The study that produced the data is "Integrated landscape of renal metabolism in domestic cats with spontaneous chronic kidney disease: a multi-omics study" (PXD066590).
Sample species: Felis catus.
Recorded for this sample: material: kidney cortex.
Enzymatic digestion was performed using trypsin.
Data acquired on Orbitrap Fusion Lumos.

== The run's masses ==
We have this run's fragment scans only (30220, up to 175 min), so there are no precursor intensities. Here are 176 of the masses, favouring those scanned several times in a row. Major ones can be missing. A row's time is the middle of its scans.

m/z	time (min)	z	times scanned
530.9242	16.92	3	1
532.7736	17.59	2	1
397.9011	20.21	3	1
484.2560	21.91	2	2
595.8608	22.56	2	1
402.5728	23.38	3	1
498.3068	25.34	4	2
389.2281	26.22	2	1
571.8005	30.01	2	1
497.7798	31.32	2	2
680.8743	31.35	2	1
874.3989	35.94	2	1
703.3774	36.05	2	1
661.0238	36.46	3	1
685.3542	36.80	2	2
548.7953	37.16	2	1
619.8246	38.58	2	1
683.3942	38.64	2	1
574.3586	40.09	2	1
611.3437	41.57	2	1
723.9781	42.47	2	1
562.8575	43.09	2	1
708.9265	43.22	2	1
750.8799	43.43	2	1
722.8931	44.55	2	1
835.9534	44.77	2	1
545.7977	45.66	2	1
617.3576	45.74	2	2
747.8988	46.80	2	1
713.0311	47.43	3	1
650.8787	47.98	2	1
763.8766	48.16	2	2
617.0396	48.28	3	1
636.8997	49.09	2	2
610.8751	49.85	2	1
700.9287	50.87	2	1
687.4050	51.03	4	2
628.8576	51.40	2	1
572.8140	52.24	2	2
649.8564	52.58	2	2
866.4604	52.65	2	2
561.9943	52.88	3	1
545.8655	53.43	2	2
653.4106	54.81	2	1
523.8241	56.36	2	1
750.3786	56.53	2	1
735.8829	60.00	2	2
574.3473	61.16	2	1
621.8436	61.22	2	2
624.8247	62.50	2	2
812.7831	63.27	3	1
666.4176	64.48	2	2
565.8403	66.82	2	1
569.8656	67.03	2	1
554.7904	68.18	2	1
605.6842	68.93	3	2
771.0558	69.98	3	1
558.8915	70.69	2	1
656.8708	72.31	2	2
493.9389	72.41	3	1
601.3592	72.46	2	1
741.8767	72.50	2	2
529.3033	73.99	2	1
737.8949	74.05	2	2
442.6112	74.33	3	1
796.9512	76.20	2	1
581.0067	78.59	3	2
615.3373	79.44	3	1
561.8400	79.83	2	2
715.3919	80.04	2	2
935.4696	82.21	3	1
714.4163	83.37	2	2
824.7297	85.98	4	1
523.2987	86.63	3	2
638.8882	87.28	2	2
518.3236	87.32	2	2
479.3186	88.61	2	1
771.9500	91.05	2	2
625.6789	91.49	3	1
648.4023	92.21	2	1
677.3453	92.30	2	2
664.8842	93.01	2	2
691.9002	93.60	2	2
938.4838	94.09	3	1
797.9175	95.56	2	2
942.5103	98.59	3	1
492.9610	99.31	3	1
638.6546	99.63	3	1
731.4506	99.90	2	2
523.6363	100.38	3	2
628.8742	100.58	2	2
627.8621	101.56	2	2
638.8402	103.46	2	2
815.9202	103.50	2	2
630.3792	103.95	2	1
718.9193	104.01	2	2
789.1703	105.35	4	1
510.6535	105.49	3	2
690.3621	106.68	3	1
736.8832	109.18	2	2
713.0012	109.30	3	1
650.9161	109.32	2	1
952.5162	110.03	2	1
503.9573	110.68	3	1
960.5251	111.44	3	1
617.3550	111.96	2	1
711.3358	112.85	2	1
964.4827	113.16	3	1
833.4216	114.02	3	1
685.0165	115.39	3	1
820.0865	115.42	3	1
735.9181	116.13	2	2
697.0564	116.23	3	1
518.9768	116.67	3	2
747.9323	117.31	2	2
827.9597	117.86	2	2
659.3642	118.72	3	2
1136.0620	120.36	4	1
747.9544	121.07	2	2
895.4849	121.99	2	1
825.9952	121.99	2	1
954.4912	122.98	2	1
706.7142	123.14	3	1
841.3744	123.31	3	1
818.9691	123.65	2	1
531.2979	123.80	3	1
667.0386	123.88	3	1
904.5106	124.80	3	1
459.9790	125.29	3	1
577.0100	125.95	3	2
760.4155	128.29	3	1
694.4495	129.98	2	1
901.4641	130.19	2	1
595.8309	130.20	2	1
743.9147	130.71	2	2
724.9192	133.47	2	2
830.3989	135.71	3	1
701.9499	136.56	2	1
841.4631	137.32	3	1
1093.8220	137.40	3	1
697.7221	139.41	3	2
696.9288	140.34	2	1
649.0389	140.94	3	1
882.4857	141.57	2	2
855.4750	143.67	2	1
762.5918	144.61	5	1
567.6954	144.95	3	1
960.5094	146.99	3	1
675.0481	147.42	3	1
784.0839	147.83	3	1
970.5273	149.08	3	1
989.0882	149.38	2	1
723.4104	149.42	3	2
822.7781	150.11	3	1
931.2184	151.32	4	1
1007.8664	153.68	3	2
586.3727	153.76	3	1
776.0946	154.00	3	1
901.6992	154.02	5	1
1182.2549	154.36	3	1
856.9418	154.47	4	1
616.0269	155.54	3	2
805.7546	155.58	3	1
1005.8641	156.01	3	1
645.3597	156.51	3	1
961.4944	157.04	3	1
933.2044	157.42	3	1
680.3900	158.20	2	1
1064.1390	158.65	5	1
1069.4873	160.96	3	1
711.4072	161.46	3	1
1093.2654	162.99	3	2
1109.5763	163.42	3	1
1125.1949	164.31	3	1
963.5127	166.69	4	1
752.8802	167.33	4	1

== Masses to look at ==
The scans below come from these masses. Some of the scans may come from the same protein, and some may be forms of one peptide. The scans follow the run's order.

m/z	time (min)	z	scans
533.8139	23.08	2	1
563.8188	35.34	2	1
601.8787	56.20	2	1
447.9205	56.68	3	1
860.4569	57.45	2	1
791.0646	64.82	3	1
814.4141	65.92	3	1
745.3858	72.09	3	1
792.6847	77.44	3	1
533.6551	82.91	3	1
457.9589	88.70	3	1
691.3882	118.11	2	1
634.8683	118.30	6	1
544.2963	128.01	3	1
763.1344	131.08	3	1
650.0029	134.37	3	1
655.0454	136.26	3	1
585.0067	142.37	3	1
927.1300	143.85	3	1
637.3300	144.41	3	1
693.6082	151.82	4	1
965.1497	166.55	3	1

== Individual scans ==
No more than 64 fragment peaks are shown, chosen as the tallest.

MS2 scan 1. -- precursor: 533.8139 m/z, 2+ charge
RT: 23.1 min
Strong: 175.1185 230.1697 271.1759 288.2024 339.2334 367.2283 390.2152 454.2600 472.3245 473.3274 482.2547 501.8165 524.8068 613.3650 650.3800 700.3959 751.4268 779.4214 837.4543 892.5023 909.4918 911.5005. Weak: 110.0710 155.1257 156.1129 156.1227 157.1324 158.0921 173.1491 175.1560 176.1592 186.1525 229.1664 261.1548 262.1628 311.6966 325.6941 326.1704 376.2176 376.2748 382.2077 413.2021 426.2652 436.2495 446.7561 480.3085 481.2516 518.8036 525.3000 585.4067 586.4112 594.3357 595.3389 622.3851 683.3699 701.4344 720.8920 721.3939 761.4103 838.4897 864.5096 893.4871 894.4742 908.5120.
Best candidate: [TMT6plex]-HSPVEIR
Confidence: highly likely, 95%
Annotation: H immonium at 110.0710 | y1-NH3 at 158.0921 | y1 at 175.1185 | whole tag at 230.1697 | y2-NH3 at 271.1759 | y2 at 288.2024 | b4++ at 325.6941 | internal PVE at 326.1704 | a1 at 339.2334 | b1 at 367.2283 | b5++ at 390.2152 | internal SPVE at 413.2021 | a2 at 426.2652 | b2-H2O at 436.2495 | b6++ at 446.7561 | b2 at 454.2600 | p-H2O++ at 524.8068 | p-NH3++ at 525.3000 | y5 at 613.3650 | a4 at 622.3851 | b4 at 650.3800 | y6-NH3 at 683.3699 | y6 at 700.3959 | a5 at 751.4268 | b5-H2O at 761.4103 | b5 at 779.4214 | a6 at 864.5096 | b6 at 892.5023

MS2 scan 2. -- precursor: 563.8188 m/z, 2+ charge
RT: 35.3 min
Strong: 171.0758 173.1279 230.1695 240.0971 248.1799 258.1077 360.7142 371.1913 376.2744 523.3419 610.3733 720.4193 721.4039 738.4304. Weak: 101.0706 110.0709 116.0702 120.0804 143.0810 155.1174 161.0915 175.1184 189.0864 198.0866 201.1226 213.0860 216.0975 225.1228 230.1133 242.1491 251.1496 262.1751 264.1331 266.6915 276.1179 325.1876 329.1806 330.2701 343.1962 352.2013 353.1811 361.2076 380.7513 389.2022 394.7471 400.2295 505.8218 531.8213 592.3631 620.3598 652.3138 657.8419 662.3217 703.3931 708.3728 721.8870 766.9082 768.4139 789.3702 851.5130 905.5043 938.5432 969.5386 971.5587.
Best candidate: STSIQSFK[TMT6plex]
Confidence: almost certain, 99%
Annotation: Q immonium at 101.0706 | F immonium at 120.0804 | a2 at 161.0915 | b2-H2O at 171.0758 | internal SI-CO at 173.1279 | b2 at 189.0864 | internal QS-H2O at 198.0866 | internal SI at 201.1226 | internal QS at 216.0975 | whole tag at 230.1695 | internal IQ at 242.1491 | b3-H2O at 258.1077 | b3 at 276.1179 | internal SIQ at 329.1806 | y4-H2O++ at 360.7142 | y4-NH3++ at 361.2076 | b4-H2O at 371.1913 | y1 at 376.2744 | b4 at 389.2022 | y2 at 523.3419 | y3-H2O at 592.3631 | y3 at 610.3733 | y4-H2O at 720.4193 | y4-NH3 at 721.4039 | y4 at 738.4304 | y5 at 851.5130 | y6 at 938.5432

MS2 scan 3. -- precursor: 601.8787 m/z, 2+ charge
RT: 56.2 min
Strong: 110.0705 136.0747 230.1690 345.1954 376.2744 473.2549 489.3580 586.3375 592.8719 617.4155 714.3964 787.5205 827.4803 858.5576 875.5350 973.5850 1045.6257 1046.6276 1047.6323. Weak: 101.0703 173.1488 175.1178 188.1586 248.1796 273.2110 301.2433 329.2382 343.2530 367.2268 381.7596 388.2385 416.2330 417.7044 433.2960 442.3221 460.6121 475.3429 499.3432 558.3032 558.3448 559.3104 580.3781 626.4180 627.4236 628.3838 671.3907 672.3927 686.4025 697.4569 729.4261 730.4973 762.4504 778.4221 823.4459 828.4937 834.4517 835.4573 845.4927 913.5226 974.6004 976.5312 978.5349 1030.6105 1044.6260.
Best candidate: [TMT6plex]-DAGIQLK[TMT6plex]
Confidence: almost certain, 99%
Annotation: Q immonium at 101.0703 | whole tag at 230.1690 | b1 at 345.1954 | y1 at 376.2744 | a2 at 388.2385 | b2 at 416.2330 | b3 at 473.2549 | y2 at 489.3580 | a4 at 558.3448 | b4 at 586.3375 | p-H2O++ at 592.8719 | y3 at 617.4155 | a5 at 686.4025 | b5 at 714.3964 | y4 at 730.4973 | y5 at 787.5205 | b6 at 827.4803 | y6 at 858.5576

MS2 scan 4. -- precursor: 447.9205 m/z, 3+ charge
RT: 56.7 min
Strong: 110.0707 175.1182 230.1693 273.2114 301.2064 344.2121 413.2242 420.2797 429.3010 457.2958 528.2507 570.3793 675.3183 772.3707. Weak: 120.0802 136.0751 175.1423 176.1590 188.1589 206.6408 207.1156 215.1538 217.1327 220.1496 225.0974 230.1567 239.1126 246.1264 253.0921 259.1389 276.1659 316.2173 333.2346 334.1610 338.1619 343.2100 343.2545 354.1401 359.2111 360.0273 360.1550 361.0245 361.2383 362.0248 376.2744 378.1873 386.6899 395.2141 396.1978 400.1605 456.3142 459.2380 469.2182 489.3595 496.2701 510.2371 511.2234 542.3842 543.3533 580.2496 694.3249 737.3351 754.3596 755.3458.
Best candidate: [TMT6plex]-NILPFDHTR
Confidence: almost certain, 99%
Annotation: H immonium at 110.0707 | F immonium at 120.0802 | y1 at 175.1182 | y3++ at 207.1156 | internal DH-CO at 225.0974 | whole tag at 230.1693 | internal HT at 239.1126 | internal DH at 253.0921 | y2-NH3 at 259.1389 | y2 at 276.1659 | a1 at 316.2173 | y5++ at 338.1619 | b1 at 344.2121 | internal DHT at 354.1401 | internal PFD at 360.1550 | y6++ at 386.6899 | y3-H2O at 395.2141 | y3-NH3 at 396.1978 | internal FDH at 400.1605 | y3 at 413.2242 | a2 at 429.3010 | b2 at 457.2958 | y4-H2O at 510.2371 | y4-NH3 at 511.2234 | y4 at 528.2507 | a3 at 542.3842 | b3 at 570.3793 | y5 at 675.3183 | y6-H2O at 754.3596 | y6-NH3 at 755.3458 | y6 at 772.3707

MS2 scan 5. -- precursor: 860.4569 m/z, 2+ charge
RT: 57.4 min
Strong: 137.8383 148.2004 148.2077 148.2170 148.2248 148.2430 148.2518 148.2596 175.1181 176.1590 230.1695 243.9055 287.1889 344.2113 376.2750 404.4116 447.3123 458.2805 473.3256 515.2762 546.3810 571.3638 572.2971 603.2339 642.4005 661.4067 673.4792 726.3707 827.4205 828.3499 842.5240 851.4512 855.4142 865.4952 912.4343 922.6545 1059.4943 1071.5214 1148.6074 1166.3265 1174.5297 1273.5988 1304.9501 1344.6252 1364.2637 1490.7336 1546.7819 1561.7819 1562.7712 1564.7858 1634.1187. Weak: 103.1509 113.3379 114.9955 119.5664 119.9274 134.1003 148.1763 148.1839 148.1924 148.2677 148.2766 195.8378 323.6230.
Best candidate: [TMT6plex]-GGGGGGPGEGFDVAK[TMT6plex]
Confidence: almost certain, 99%
Annotation: whole tag at 230.1695 | b1 at 287.1889 | b2 at 344.2113 | y1 at 376.2750 | y2 at 447.3123 | b5 at 515.2762 | y3 at 546.3810 | b6 at 572.2971 | y4 at 661.4067 | b8 at 726.3707 | a9 at 827.4205 | p-H2O++ at 851.4512 | b9 at 855.4142 | y6 at 865.4952 | b10 at 912.4343 | b11 at 1059.4943 | y9 at 1148.6074 | b12 at 1174.5297 | b13 at 1273.5988 | b14 at 1344.6252

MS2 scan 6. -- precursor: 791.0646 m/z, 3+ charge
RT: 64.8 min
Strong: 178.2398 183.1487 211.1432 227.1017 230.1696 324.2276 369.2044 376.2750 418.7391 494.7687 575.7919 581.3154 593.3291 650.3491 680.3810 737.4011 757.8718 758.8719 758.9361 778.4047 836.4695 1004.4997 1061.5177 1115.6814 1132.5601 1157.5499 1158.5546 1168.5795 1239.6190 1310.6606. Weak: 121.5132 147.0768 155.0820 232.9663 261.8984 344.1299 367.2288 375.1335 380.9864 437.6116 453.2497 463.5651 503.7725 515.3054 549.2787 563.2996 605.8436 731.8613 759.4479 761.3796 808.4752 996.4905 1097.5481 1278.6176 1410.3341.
Best candidate: [TMT6plex]-TYSVGVC[Carbamidomethyl]TAAAGPEQGGC[Carbamidomethyl]K[TMT6plex]
Confidence: almost certain, 99%
Annotation: internal GP at 155.0820 | internal PE at 227.1017 | whole tag at 230.1696 | y1 at 376.2750 | b3-H2O at 563.2996 | b3 at 581.3154 | y3 at 593.3291 | y4 at 650.3491 | b4 at 680.3810 | b5 at 737.4011 | y5-NH3 at 761.3796 | y5 at 778.4047 | a6 at 808.4752 | b6 at 836.4695 | b7 at 996.4905 | y7 at 1004.4997 | y8 at 1061.5177 | b8 at 1097.5481 | y9 at 1132.5601 | b9 at 1168.5795 | b10 at 1239.6190 | b11 at 1310.6606

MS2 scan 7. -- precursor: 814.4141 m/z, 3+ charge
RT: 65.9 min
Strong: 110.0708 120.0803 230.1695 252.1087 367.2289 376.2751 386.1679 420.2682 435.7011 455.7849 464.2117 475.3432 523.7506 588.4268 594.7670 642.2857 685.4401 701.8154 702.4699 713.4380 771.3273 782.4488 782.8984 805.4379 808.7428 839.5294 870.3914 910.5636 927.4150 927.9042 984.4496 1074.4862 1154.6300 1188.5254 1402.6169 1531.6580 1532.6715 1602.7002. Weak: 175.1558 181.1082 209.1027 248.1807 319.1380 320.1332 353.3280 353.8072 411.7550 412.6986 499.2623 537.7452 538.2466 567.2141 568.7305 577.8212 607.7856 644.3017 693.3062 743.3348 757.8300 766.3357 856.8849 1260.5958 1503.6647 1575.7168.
Best candidate: [TMT6plex]-HC[Carbamidomethyl]DEVGFNVDEAHNIVK[TMT6plex]
Confidence: almost certain, 99%
Annotation: H immonium at 110.0708 | F immonium at 120.0803 | internal AH-CO at 181.1082 | internal AH at 209.1027 | whole tag at 230.1695 | internal HN at 252.1087 | internal GFN at 319.1380 | b1 at 367.2289 | y1 at 376.2751 | b4++ at 386.1679 | y5-NH3++ at 411.7550 | y5++ at 420.2682 | b5++ at 435.7011 | y6++ at 455.7849 | b6++ at 464.2117 | y2 at 475.3432 | a2 at 499.2623 | b7++ at 537.7452 | b7++ M+1 at 538.2466 | y8++ at 577.8212 | y3 at 588.4268 | b8++ at 594.7670 | b3 at 642.2857 | b9++ at 644.3017 | y4-NH3 at 685.4401 | b10-NH3++ at 693.3062 | b10++ at 701.8154 | y4 at 702.4699 | a4 at 743.3348 | b11-NH3++ at 757.8300 | b11++ at 766.3357 | b4 at 771.3273 | p-NH3+++ at 808.7428 | y5 at 839.5294 | b5 at 870.3914 | y6 at 910.5636 | b6 at 927.4150 | b7 at 1074.4862 | y8 at 1154.6300 | b8 at 1188.5254 | b10 at 1402.6169 | a11 at 1503.6647 | b11 at 1531.6580 | b11 M+1 at 1532.6715 | b12 at 1602.7002

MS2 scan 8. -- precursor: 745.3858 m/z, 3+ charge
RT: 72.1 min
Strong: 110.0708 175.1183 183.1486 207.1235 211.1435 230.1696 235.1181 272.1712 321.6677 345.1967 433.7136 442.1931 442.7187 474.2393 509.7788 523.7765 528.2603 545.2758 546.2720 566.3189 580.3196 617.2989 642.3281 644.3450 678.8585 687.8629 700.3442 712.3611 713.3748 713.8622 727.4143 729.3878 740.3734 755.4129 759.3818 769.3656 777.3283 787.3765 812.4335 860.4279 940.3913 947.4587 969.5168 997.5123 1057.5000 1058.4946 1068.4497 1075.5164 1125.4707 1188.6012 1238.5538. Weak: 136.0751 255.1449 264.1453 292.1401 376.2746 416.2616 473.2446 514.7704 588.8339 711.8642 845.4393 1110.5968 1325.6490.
Best candidate: [TMT6plex]-EDAPIGPHLQSMPSEQIR
Confidence: almost certain, 98%
Annotation: H immonium at 110.0708 | y1 at 175.1183 | internal PI-CO at 183.1486 | internal PH-CO at 207.1235 | internal PI at 211.1435 | whole tag at 230.1696 | internal PH at 235.1181 | internal GPH at 292.1401 | y3 at 416.2616 | internal PSEQ at 442.1931 | b2 at 474.2393 | b8-H2O++ at 514.7704 | b8++ at 523.7765 | b3 at 545.2758 | b9++ at 580.3196 | b4 at 642.3281 | b10++ at 644.3450 | b11-H2O++ at 678.8585 | b11++ at 687.8629 | y12++ at 711.8642 | y6-NH3 at 712.3611 | a5 at 727.4143 | y6 at 729.3878 | y13++ at 740.3734 | b5 at 755.4129 | b6 at 812.4335 | y7 at 860.4279 | y8 at 947.4587 | y9-H2O at 1057.5000 | y9-NH3 at 1058.4946 | y9 at 1075.5164 | y10 at 1188.6012 | y11 at 1325.6490

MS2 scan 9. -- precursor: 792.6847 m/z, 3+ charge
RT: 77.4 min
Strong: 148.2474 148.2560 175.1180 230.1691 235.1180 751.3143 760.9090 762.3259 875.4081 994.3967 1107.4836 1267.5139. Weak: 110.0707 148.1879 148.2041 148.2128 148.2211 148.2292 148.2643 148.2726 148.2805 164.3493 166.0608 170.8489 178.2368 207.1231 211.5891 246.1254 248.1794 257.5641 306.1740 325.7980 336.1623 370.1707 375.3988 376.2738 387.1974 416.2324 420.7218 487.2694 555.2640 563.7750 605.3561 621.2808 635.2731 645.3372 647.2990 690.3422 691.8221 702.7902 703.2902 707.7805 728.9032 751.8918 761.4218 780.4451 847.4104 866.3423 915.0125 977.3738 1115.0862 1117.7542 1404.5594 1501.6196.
Best candidate: [TMT6plex]-GEAC[Carbamidomethyl]DIPHC[Carbamidomethyl]IQDC[Carbamidomethyl]GFPDR
Confidence: almost certain, 99%
Annotation: H immonium at 110.0707 | y1 at 175.1180 | internal PH-CO at 207.1231 | whole tag at 230.1691 | internal PH at 235.1180 | y3-NH3 at 370.1707 | y3 at 387.1974 | b2 at 416.2324 | b3 at 487.2694 | b8++ at 555.2640 | b9++ at 635.2731 | b4 at 647.2990 | b10++ at 691.8221 | y11++ at 702.7902 | y11++ M+1 at 703.2902 | y6 at 751.3143 | b5 at 762.3259 | a6 at 847.4104 | y7 at 866.3423 | b6 at 875.4081 | y8-NH3 at 977.3738 | y8 at 994.3967 | y9 at 1107.4836 | y10 at 1267.5139 | y11 at 1404.5594 | y12 at 1501.6196

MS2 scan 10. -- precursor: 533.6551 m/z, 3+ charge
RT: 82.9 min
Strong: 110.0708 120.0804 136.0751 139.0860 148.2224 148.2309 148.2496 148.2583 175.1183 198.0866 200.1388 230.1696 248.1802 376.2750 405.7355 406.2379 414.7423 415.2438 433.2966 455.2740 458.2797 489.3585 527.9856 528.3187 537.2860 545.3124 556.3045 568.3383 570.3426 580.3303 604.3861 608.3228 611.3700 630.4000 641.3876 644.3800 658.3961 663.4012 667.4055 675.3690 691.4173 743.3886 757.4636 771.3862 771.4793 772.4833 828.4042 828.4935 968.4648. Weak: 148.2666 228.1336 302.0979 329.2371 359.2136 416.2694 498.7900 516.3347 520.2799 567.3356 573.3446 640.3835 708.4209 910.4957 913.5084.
Best candidate: [TMT6plex]-VESIIHSDLK[TMT6plex]
Confidence: almost certain, 99%
Annotation: H immonium at 110.0708 | whole tag at 230.1696 | b1 at 329.2371 | y1 at 376.2750 | y5-H2O++ at 405.7355 | y5++ at 414.7423 | b2 at 458.2797 | y2 at 489.3585 | b3 at 545.3124 | y3 at 604.3861 | a4 at 630.4000 | b4-H2O at 640.3835 | b4 at 658.3961 | y4 at 691.4173 | b5 at 771.4793

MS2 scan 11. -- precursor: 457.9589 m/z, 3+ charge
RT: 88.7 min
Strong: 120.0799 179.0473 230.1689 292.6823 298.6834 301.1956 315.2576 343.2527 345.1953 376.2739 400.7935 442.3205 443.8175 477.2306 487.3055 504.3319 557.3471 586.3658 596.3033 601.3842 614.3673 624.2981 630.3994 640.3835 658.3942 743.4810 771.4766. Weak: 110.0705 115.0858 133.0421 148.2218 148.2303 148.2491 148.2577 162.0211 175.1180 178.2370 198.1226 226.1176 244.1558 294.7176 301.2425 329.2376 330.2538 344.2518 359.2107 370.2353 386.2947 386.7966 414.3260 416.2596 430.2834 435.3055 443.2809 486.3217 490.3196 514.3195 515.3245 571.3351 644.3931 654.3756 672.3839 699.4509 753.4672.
Best candidate: [TMT6plex]-LVDTLPQK[TMT6plex]
Confidence: almost certain, 99%
Annotation: internal PQ-CO at 198.1226 | internal PQ at 226.1176 | whole tag at 230.1689 | y2-NH3++ at 244.1558 | y3-NH3++ at 292.6823 | y3++ at 301.1956 | a1 at 315.2576 | b1 at 343.2527 | y1 at 376.2739 | a2 at 414.3260 | b2 at 442.3205 | y2-H2O at 486.3217 | y2-NH3 at 487.3055 | y2 at 504.3319 | b3 at 557.3471 | y3 at 601.3842 | a4 at 630.3994 | b4-H2O at 640.3835 | b4 at 658.3942 | a5 at 743.4810 | b5-H2O at 753.4672 | b5 at 771.4766

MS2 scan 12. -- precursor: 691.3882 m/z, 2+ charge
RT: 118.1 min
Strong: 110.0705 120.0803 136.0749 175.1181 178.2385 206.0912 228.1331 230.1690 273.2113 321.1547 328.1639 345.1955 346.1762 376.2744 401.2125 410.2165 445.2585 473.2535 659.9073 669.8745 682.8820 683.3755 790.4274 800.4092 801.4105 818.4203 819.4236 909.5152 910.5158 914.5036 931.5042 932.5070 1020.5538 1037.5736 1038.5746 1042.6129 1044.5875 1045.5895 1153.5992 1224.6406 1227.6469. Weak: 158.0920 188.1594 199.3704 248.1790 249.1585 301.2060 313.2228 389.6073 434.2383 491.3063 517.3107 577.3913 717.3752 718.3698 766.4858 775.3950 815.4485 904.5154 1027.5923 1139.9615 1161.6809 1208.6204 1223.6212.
Best candidate: [TMT6plex]-DQPFTILYR
Confidence: almost certain, 99%
Annotation: F immonium at 120.0803 | Y immonium at 136.0749 | y1-NH3 at 158.0920 | y1 at 175.1181 | whole tag at 230.1690 | y2-NH3 at 321.1547 | internal PFT-H2O at 328.1639 | b1 at 345.1955 | internal PFT at 346.1762 | y3-NH3 at 434.2383 | a2 at 445.2585 | b2 at 473.2535 | b4 at 717.3752 | a5 at 790.4274 | b5-H2O at 800.4092 | b5 at 818.4203 | b5 M+1 at 819.4236 | y7 at 909.5152 | b6 at 931.5042 | y8-NH3 at 1020.5538 | y8 at 1037.5736 | b7 at 1044.5875

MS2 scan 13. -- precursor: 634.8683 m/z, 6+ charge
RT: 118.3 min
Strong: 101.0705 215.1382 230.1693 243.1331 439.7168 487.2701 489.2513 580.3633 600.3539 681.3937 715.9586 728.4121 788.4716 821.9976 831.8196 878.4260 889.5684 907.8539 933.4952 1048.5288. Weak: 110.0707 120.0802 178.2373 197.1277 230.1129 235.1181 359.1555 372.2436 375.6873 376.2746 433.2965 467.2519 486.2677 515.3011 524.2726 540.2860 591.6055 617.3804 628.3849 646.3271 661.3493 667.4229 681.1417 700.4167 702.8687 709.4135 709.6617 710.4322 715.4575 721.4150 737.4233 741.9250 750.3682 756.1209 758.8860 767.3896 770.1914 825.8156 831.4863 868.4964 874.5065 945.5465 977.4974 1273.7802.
Best candidate: [TMT6plex]-AADLQLEITQEPHEK[TMT6plex]PDPSK[TMT6plex]PLVFGK[TMT6plex]
Confidence: almost certain, 99%
Annotation: Q immonium at 101.0705 | H immonium at 110.0707 | F immonium at 120.0802 | internal IT-H2O at 197.1277 | internal IT at 215.1382 | internal TQ at 230.1129 | whole tag at 230.1693 | internal PH at 235.1181 | internal LE at 243.1331 | internal TQE at 359.1555 | b2 at 372.2436 | y1 at 376.2746 | y2 at 433.2965 | b3 at 487.2701 | y3 at 580.3633 | b4 at 600.3539 | a5 at 700.4167 | y13+++ at 710.4322 | y9++ at 715.9586 | internal PHEK[TMT6plex] at 721.4150 | b5 at 728.4121 | y14+++ at 756.1209 | y15+++ at 788.4716 | y11++ at 821.9976 | y16+++ at 831.4863 | y16+++ M+1 at 831.8196 | y6 at 889.5684 | y18+++ at 907.8539 | internal PHEK[TMT6plex]PD at 933.4952 | y19+++ at 945.5465

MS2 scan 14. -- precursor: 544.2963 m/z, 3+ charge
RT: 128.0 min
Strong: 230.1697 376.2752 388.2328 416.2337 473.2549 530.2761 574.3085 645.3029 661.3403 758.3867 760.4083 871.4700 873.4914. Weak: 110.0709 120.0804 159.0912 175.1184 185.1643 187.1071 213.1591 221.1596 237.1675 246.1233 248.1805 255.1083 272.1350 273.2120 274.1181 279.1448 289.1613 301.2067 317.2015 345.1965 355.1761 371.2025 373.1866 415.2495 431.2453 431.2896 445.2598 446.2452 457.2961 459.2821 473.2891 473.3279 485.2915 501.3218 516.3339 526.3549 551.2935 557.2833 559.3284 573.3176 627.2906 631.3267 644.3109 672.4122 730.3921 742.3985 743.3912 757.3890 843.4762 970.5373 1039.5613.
Best candidate: [TMT6plex]-ANDDIIVSWVNR
Confidence: almost certain, 99%
Annotation: W immonium at 159.0912 | y1 at 175.1184 | internal IV-CO at 185.1643 | internal VS at 187.1071 | internal IV at 213.1591 | whole tag at 230.1697 | internal SW-CO at 246.1233 | y2-NH3 at 272.1350 | a1 at 273.2120 | internal SW at 274.1181 | y4-NH3++ at 279.1448 | y2 at 289.1613 | b1 at 301.2067 | internal VSW-H2O at 355.1761 | y3-NH3 at 371.2025 | internal VSW at 373.1866 | y3 at 388.2328 | b2 at 415.2495 | b3 at 530.2761 | y4-NH3 at 557.2833 | y4 at 574.3085 | b4-H2O at 627.2906 | y5-NH3 at 644.3109 | b4 at 645.3029 | y5 at 661.3403 | a5 at 730.3921 | y6-H2O at 742.3985 | b5 at 758.3867 | y6 at 760.4083 | a6 at 843.4762 | b6 at 871.4700 | y7 at 873.4914 | b7 at 970.5373 | b8-H2O at 1039.5613

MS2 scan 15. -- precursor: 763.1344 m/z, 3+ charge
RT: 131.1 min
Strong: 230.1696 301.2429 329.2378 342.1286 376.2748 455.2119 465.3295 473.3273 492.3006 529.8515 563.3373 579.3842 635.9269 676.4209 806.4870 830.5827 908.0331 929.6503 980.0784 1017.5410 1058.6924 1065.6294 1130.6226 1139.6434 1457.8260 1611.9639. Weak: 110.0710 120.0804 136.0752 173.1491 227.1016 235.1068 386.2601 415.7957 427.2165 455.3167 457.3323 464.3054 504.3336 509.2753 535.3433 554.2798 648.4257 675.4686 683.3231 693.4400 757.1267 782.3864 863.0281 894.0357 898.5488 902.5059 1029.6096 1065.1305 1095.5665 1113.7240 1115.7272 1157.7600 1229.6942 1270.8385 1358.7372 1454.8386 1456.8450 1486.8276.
Best candidate: [TMT6plex]-VYALPEDLVEVK[TMT6plex]PK[TMT6plex]
Confidence: almost certain, 99%
Annotation: Y immonium at 136.0752 | internal PE at 227.1016 | whole tag at 230.1696 | internal YA at 235.1068 | a1 at 301.2429 | b1 at 329.2378 | internal PED at 342.1286 | y1 at 376.2748 | y3++ at 415.7957 | internal LPED at 455.2119 | y2-H2O at 455.3167 | internal VK[TMT6plex] at 457.3323 | a2 at 464.3054 | y4++ at 465.3295 | y2 at 473.3273 | b2 at 492.3006 | y5++ at 529.8515 | a3 at 535.3433 | internal PEDLV at 554.2798 | b3 at 563.3373 | y6++ at 579.3842 | y7++ at 635.9269 | a4 at 648.4257 | b4 at 676.4209 | internal PEDLVE at 683.3231 | y8++ at 693.4400 | p-H2O+++ at 757.1267 | y10++ at 806.4870 | y3 at 830.5827 | y11++ at 863.0281 | y12++ at 898.5488 | b12++ at 908.0331 | y4 at 929.6503 | y13++ at 980.0784 | b7 at 1017.5410 | y5 at 1058.6924 | b8 at 1130.6226 | y6 at 1157.7600 | b9 at 1229.6942 | y7 at 1270.8385 | b10 at 1358.7372 | y10 at 1611.9639

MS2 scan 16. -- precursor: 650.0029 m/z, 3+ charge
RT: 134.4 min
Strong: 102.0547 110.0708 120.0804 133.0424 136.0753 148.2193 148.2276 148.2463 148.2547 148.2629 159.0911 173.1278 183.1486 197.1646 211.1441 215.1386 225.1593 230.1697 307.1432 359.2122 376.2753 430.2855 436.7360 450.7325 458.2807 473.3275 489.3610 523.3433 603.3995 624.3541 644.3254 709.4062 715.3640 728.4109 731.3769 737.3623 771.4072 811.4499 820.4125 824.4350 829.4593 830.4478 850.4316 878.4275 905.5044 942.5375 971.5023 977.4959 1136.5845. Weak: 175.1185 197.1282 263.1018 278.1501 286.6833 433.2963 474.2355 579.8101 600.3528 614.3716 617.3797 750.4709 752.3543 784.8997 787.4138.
Best candidate: [TMT6plex]-EVPC[Carbamidomethyl]YVFDGEFK[TMT6plex]
Confidence: almost certain, 99%
Annotation: E immonium at 102.0547 | F immonium at 120.0804 | C(cam) immonium at 133.0424 | Y immonium at 136.0753 | internal VP at 197.1282 | whole tag at 230.1697 | internal FD at 263.1018 | b1 at 359.2122 | y1 at 376.2753 | a2 at 430.2855 | b2 at 458.2807 | y2 at 523.3433 | p-NH3+++ at 644.3254 | y4 at 709.4062 | b4 at 715.3640 | y5 at 824.4350 | a5 at 850.4316 | b5 at 878.4275 | y6 at 971.5023 | b6 at 977.4959

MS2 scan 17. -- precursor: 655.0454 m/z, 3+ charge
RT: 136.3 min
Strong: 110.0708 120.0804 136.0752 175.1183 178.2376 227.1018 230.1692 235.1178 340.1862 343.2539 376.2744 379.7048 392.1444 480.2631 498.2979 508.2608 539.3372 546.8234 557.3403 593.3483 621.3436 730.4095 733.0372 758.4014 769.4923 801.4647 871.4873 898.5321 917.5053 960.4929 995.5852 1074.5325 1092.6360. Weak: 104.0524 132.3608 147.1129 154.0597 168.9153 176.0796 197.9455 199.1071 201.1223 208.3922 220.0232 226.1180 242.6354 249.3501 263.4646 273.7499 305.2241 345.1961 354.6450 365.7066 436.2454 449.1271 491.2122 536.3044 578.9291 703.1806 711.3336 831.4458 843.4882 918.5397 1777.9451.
Best candidate: [TMT6plex]-DYLHLPPEIVPATLR
Confidence: almost certain, 99%
Annotation: H immonium at 110.0708 | Y immonium at 136.0752 | y1 at 175.1183 | internal PE-CO at 199.1071 | internal PE at 227.1018 | whole tag at 230.1692 | internal PEI at 340.1862 | b1 at 345.1961 | b4++ at 379.7048 | b5++ at 436.2454 | a2 at 480.2631 | y9++ at 498.2979 | b2 at 508.2608 | internal PPEIV at 536.3044 | y10++ at 546.8234 | y5 at 557.3403 | a3 at 593.3483 | b3 at 621.3436 | a4 at 730.4095 | b4 at 758.4014 | y7 at 769.4923 | a5 at 843.4882 | b5 at 871.4873 | y8 at 898.5321 | y9 at 995.5852 | y10 at 1092.6360

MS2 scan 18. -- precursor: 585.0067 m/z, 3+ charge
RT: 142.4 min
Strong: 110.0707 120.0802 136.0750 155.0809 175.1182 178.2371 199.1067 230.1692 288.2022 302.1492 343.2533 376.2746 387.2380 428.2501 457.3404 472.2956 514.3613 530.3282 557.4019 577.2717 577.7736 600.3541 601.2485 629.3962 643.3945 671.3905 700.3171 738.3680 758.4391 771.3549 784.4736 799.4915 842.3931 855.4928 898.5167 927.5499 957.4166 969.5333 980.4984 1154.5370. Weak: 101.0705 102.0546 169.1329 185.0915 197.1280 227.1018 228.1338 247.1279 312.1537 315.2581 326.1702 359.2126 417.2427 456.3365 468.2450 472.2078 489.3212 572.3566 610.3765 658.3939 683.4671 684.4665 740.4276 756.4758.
Best candidate: [TMT6plex]-LEQALNPEVLELR
Confidence: almost certain, 99%
Annotation: Q immonium at 101.0705 | E immonium at 102.0546 | y1 at 175.1182 | internal PE-CO at 199.1067 | internal PE at 227.1018 | internal LN at 228.1338 | whole tag at 230.1692 | y2 at 288.2022 | a1 at 315.2581 | internal PEV at 326.1702 | b1 at 343.2533 | y3 at 417.2427 | y7++ at 428.2501 | b2 at 472.2956 | y4 at 530.3282 | a3 at 572.3566 | b3 at 600.3541 | y5 at 629.3962 | a4 at 643.3945 | b4 at 671.3905 | y6-H2O at 740.4276 | a5 at 756.4758 | y6 at 758.4391 | b5 at 784.4736 | y7 at 855.4928 | b6 at 898.5167 | y8 at 969.5333

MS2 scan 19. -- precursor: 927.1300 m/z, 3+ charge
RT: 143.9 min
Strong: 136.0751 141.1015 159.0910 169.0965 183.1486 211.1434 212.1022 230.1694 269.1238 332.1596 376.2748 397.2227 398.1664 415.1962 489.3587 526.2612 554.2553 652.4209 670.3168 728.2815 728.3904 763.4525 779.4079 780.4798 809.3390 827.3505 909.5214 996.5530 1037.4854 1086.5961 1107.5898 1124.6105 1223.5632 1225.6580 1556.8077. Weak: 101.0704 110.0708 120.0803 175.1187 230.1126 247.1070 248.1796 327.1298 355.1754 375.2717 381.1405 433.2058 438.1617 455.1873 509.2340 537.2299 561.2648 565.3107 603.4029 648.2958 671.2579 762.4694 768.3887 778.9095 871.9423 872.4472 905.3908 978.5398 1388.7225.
Best candidate: TGDPNGEGVPLWPAYTQSEQYLK[TMT6plex]
Confidence: almost certain, 99%
Annotation: Q immonium at 101.0704 | Y immonium at 136.0751 | internal PA-CO at 141.1015 | W immonium at 159.0910 | internal PA at 169.0965 | internal PL-CO at 183.1486 | internal PL at 211.1434 | internal PN at 212.1022 | internal TQ at 230.1126 | whole tag at 230.1694 | internal PNG at 269.1238 | internal DPN at 327.1298 | internal PAY at 332.1596 | internal WPA at 355.1754 | y1 at 376.2748 | internal PLW at 397.2227 | internal PNGE at 398.1664 | internal PAYT at 433.2058 | internal PNGEG at 455.1873 | y2 at 489.3587 | internal PNGEGV at 554.2553 | internal PAYTQ at 561.2648 | internal PLWPA at 565.3107 | internal PAYTQS at 648.2958 | y3 at 652.4209 | b7 at 671.2579 | b8 at 728.2815 | y4-H2O at 762.4694 | y4-NH3 at 763.4525 | y11++ at 778.9095 | y11++ M+1 at 779.4079 | y4 at 780.4798 | b9-H2O at 809.3390 | b9 at 827.3505 | y12++ at 871.9423 | y12++ M+1 at 872.4472 | y5 at 909.5214 | y6-H2O at 978.5398 | y6 at 996.5530 | b11 at 1037.4854 | y7-NH3 at 1107.5898 | y7 at 1124.6105 | b12 at 1223.5632 | y8 at 1225.6580 | y9 at 1388.7225 | y11 at 1556.8077

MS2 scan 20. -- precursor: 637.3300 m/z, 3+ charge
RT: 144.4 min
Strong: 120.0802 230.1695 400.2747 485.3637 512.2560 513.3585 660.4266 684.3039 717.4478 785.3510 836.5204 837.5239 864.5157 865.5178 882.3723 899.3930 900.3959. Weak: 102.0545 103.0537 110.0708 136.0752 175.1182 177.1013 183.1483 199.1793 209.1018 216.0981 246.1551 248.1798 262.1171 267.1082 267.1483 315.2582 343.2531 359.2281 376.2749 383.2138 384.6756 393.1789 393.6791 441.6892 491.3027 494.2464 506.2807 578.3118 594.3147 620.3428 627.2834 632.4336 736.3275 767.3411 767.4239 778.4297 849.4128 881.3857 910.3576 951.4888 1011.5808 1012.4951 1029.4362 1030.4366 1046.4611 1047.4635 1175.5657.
Best candidate: [TMT6plex]-LGIFGFFNTGDEHAR
Confidence: almost certain, 99%
Annotation: E immonium at 102.0545 | H immonium at 110.0708 | F immonium at 120.0802 | y1 at 175.1182 | internal HA at 209.1018 | internal NT at 216.0981 | whole tag at 230.1695 | y2 at 246.1551 | internal FN at 262.1171 | internal EH at 267.1082 | a1 at 315.2582 | b1 at 343.2531 | y3 at 383.2138 | y7++ at 393.1789 | b2 at 400.2747 | y8-NH3++ at 441.6892 | a3 at 485.3637 | y4-H2O at 494.2464 | y4 at 512.2560 | b3 at 513.3585 | y5 at 627.2834 | a4 at 632.4336 | b4 at 660.4266 | y6 at 684.3039 | b5 at 717.4478 | y7-H2O at 767.3411 | y7 at 785.3510 | a6 at 836.5204 | b6 at 864.5157 | y8-H2O at 881.3857 | y8-NH3 at 882.3723 | y8 at 899.3930 | y8 M+1 at 900.3959 | b7 at 1011.5808 | y9-NH3 at 1029.4362 | y9 at 1046.4611

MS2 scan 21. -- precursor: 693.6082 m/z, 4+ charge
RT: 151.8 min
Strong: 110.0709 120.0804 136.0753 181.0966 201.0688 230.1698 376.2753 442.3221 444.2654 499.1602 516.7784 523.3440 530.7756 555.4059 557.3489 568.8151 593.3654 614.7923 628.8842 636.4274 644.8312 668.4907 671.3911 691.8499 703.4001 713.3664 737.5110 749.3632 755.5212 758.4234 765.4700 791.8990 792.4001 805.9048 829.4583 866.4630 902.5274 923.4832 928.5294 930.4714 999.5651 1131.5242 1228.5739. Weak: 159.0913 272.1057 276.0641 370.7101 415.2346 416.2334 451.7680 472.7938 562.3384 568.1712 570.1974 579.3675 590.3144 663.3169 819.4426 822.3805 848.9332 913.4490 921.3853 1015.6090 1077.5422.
Best candidate: [TMT6plex]-VDLNSNGFIC[Carbamidomethyl]DYELHELFK[TMT6plex]
Confidence: almost certain, 99%
Annotation: H immonium at 110.0709 | F immonium at 120.0804 | Y immonium at 136.0753 | whole tag at 230.1698 | y1 at 376.2753 | b2 at 444.2654 | y5++ at 451.7680 | y2 at 523.3440 | b3 at 557.3489 | internal C[Carbamidomethyl]DYE at 568.1712 | y3 at 636.4274 | b4 at 671.3911 | b5 at 758.4234 | y4 at 765.4700 | y10++ at 791.8990 | y10++ M+1 at 792.4001 | y5 at 902.5274 | y12-NH3++ at 913.4490 | y6 at 1015.6090

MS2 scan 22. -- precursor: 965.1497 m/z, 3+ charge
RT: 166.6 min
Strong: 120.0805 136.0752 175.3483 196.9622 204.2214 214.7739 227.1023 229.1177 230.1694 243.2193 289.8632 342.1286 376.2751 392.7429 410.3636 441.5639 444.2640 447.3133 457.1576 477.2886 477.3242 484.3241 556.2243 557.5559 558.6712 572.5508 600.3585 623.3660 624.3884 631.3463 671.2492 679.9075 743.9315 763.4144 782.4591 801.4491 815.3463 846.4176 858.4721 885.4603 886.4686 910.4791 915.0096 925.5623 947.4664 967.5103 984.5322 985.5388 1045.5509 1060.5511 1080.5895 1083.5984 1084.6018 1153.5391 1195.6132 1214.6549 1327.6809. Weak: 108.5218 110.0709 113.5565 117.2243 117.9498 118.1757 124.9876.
Best candidate: [TMT6plex]-GVVDYFGLDPEDVDVMMGTFTK[TMT6plex]
Confidence: highly likely, 90%
Annotation: F immonium at 120.0805 | Y immonium at 136.0752 | whole tag at 230.1694 | internal DPE at 342.1286 | y1 at 376.2751 | internal DPED at 457.1576 | y2 at 477.3242 | internal PEDVD at 556.2243 | b4 at 600.3585 | y3 at 624.3884 | b5 at 763.4144 | y5 at 782.4591 | b6 at 910.4791 | b7 at 967.5103 | b8 at 1080.5895 | b9 at 1195.6132

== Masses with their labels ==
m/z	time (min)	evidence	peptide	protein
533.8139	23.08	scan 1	[TMT6plex]-HSPVEIR	CES5A
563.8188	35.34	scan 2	STSIQSFK[TMT6plex]	PLS3
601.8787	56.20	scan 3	[TMT6plex]-DAGIQLK[TMT6plex]	SCGB1A1
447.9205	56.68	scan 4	[TMT6plex]-NILPFDHTR	PTPN11
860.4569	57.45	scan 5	[TMT6plex]-GGGGGGPGEGFDVAK[TMT6plex]	DRG1
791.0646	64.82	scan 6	[TMT6plex]-TYSVGVC[Carbamidomethyl]TAAAGPEQGGC[Carbamidomethyl]K[TMT6plex]	IGF2R
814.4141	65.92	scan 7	[TMT6plex]-HC[Carbamidomethyl]DEVGFNVDEAHNIVK[TMT6plex]	DYNLT3
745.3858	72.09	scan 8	[TMT6plex]-EDAPIGPHLQSMPSEQIR	EIF3A
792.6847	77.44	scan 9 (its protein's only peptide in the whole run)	[TMT6plex]-GEAC[Carbamidomethyl]DIPHC[Carbamidomethyl]IQDC[Carbamidomethyl]GFPDR	ATRN (rests on one peptide)
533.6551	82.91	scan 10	[TMT6plex]-VESIIHSDLK[TMT6plex]	ACOX2
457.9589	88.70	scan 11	[TMT6plex]-LVDTLPQK[TMT6plex]	SCGB1A1
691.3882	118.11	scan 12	[TMT6plex]-DQPFTILYR	FBLN5
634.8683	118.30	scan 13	[TMT6plex]-AADLQLEITQEPHEK[TMT6plex]PDPSK[TMT6plex]PLVFGK[TMT6plex]	BCAT2
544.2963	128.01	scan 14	[TMT6plex]-ANDDIIVSWVNR	PLS3
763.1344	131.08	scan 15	[TMT6plex]-VYALPEDLVEVK[TMT6plex]PK[TMT6plex]	PLS3
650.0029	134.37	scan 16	[TMT6plex]-EVPC[Carbamidomethyl]YVFDGEFK[TMT6plex]	IGF2R
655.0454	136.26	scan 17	[TMT6plex]-DYLHLPPEIVPATLR	Small ribosomal subunit protein eS10 (A0ABI8ABG1)
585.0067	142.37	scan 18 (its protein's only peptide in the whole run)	[TMT6plex]-LEQALNPEVLELR	Uncharacterized protein (A0ABI8A9X9) (rests on one peptide)
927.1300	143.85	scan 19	TGDPNGEGVPLWPAYTQSEQYLK[TMT6plex]	CES5A
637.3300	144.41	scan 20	[TMT6plex]-LGIFGFFNTGDEHAR	a variant or close relative of CES5A
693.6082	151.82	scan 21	[TMT6plex]-VDLNSNGFIC[Carbamidomethyl]DYELHELFK[TMT6plex]	PLS3
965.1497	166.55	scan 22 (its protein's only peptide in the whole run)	[TMT6plex]-GVVDYFGLDPEDVDVMMGTFTK[TMT6plex]	SPTLC2 (rests on one peptide)

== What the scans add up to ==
- Scans 1, 19 and 20: 3 peptides of Carboxylesterase 5A (CES5A, Q8I034) or of its close relatives.
- Scans 2, 14, 15 and 21: 4 peptides of Plastin-3 (PLS3, A0ABI7VY50). These scans cover residues 24-42, 528-539, 547-554 and 609-622 of its 639 residues.
- Scans 3 and 11: 2 peptides of Uteroglobin (SCGB1A1, A0ABI8ARN2). These scans cover residues 57-63 and 65-72 of its 91 residues.
- Scans 6 and 16: 2 peptides of Insulin like growth factor 2 receptor (IGF2R, A0ABI7ZK70). These scans cover residues 172-183 and 1837-1855 of its 2587 residues.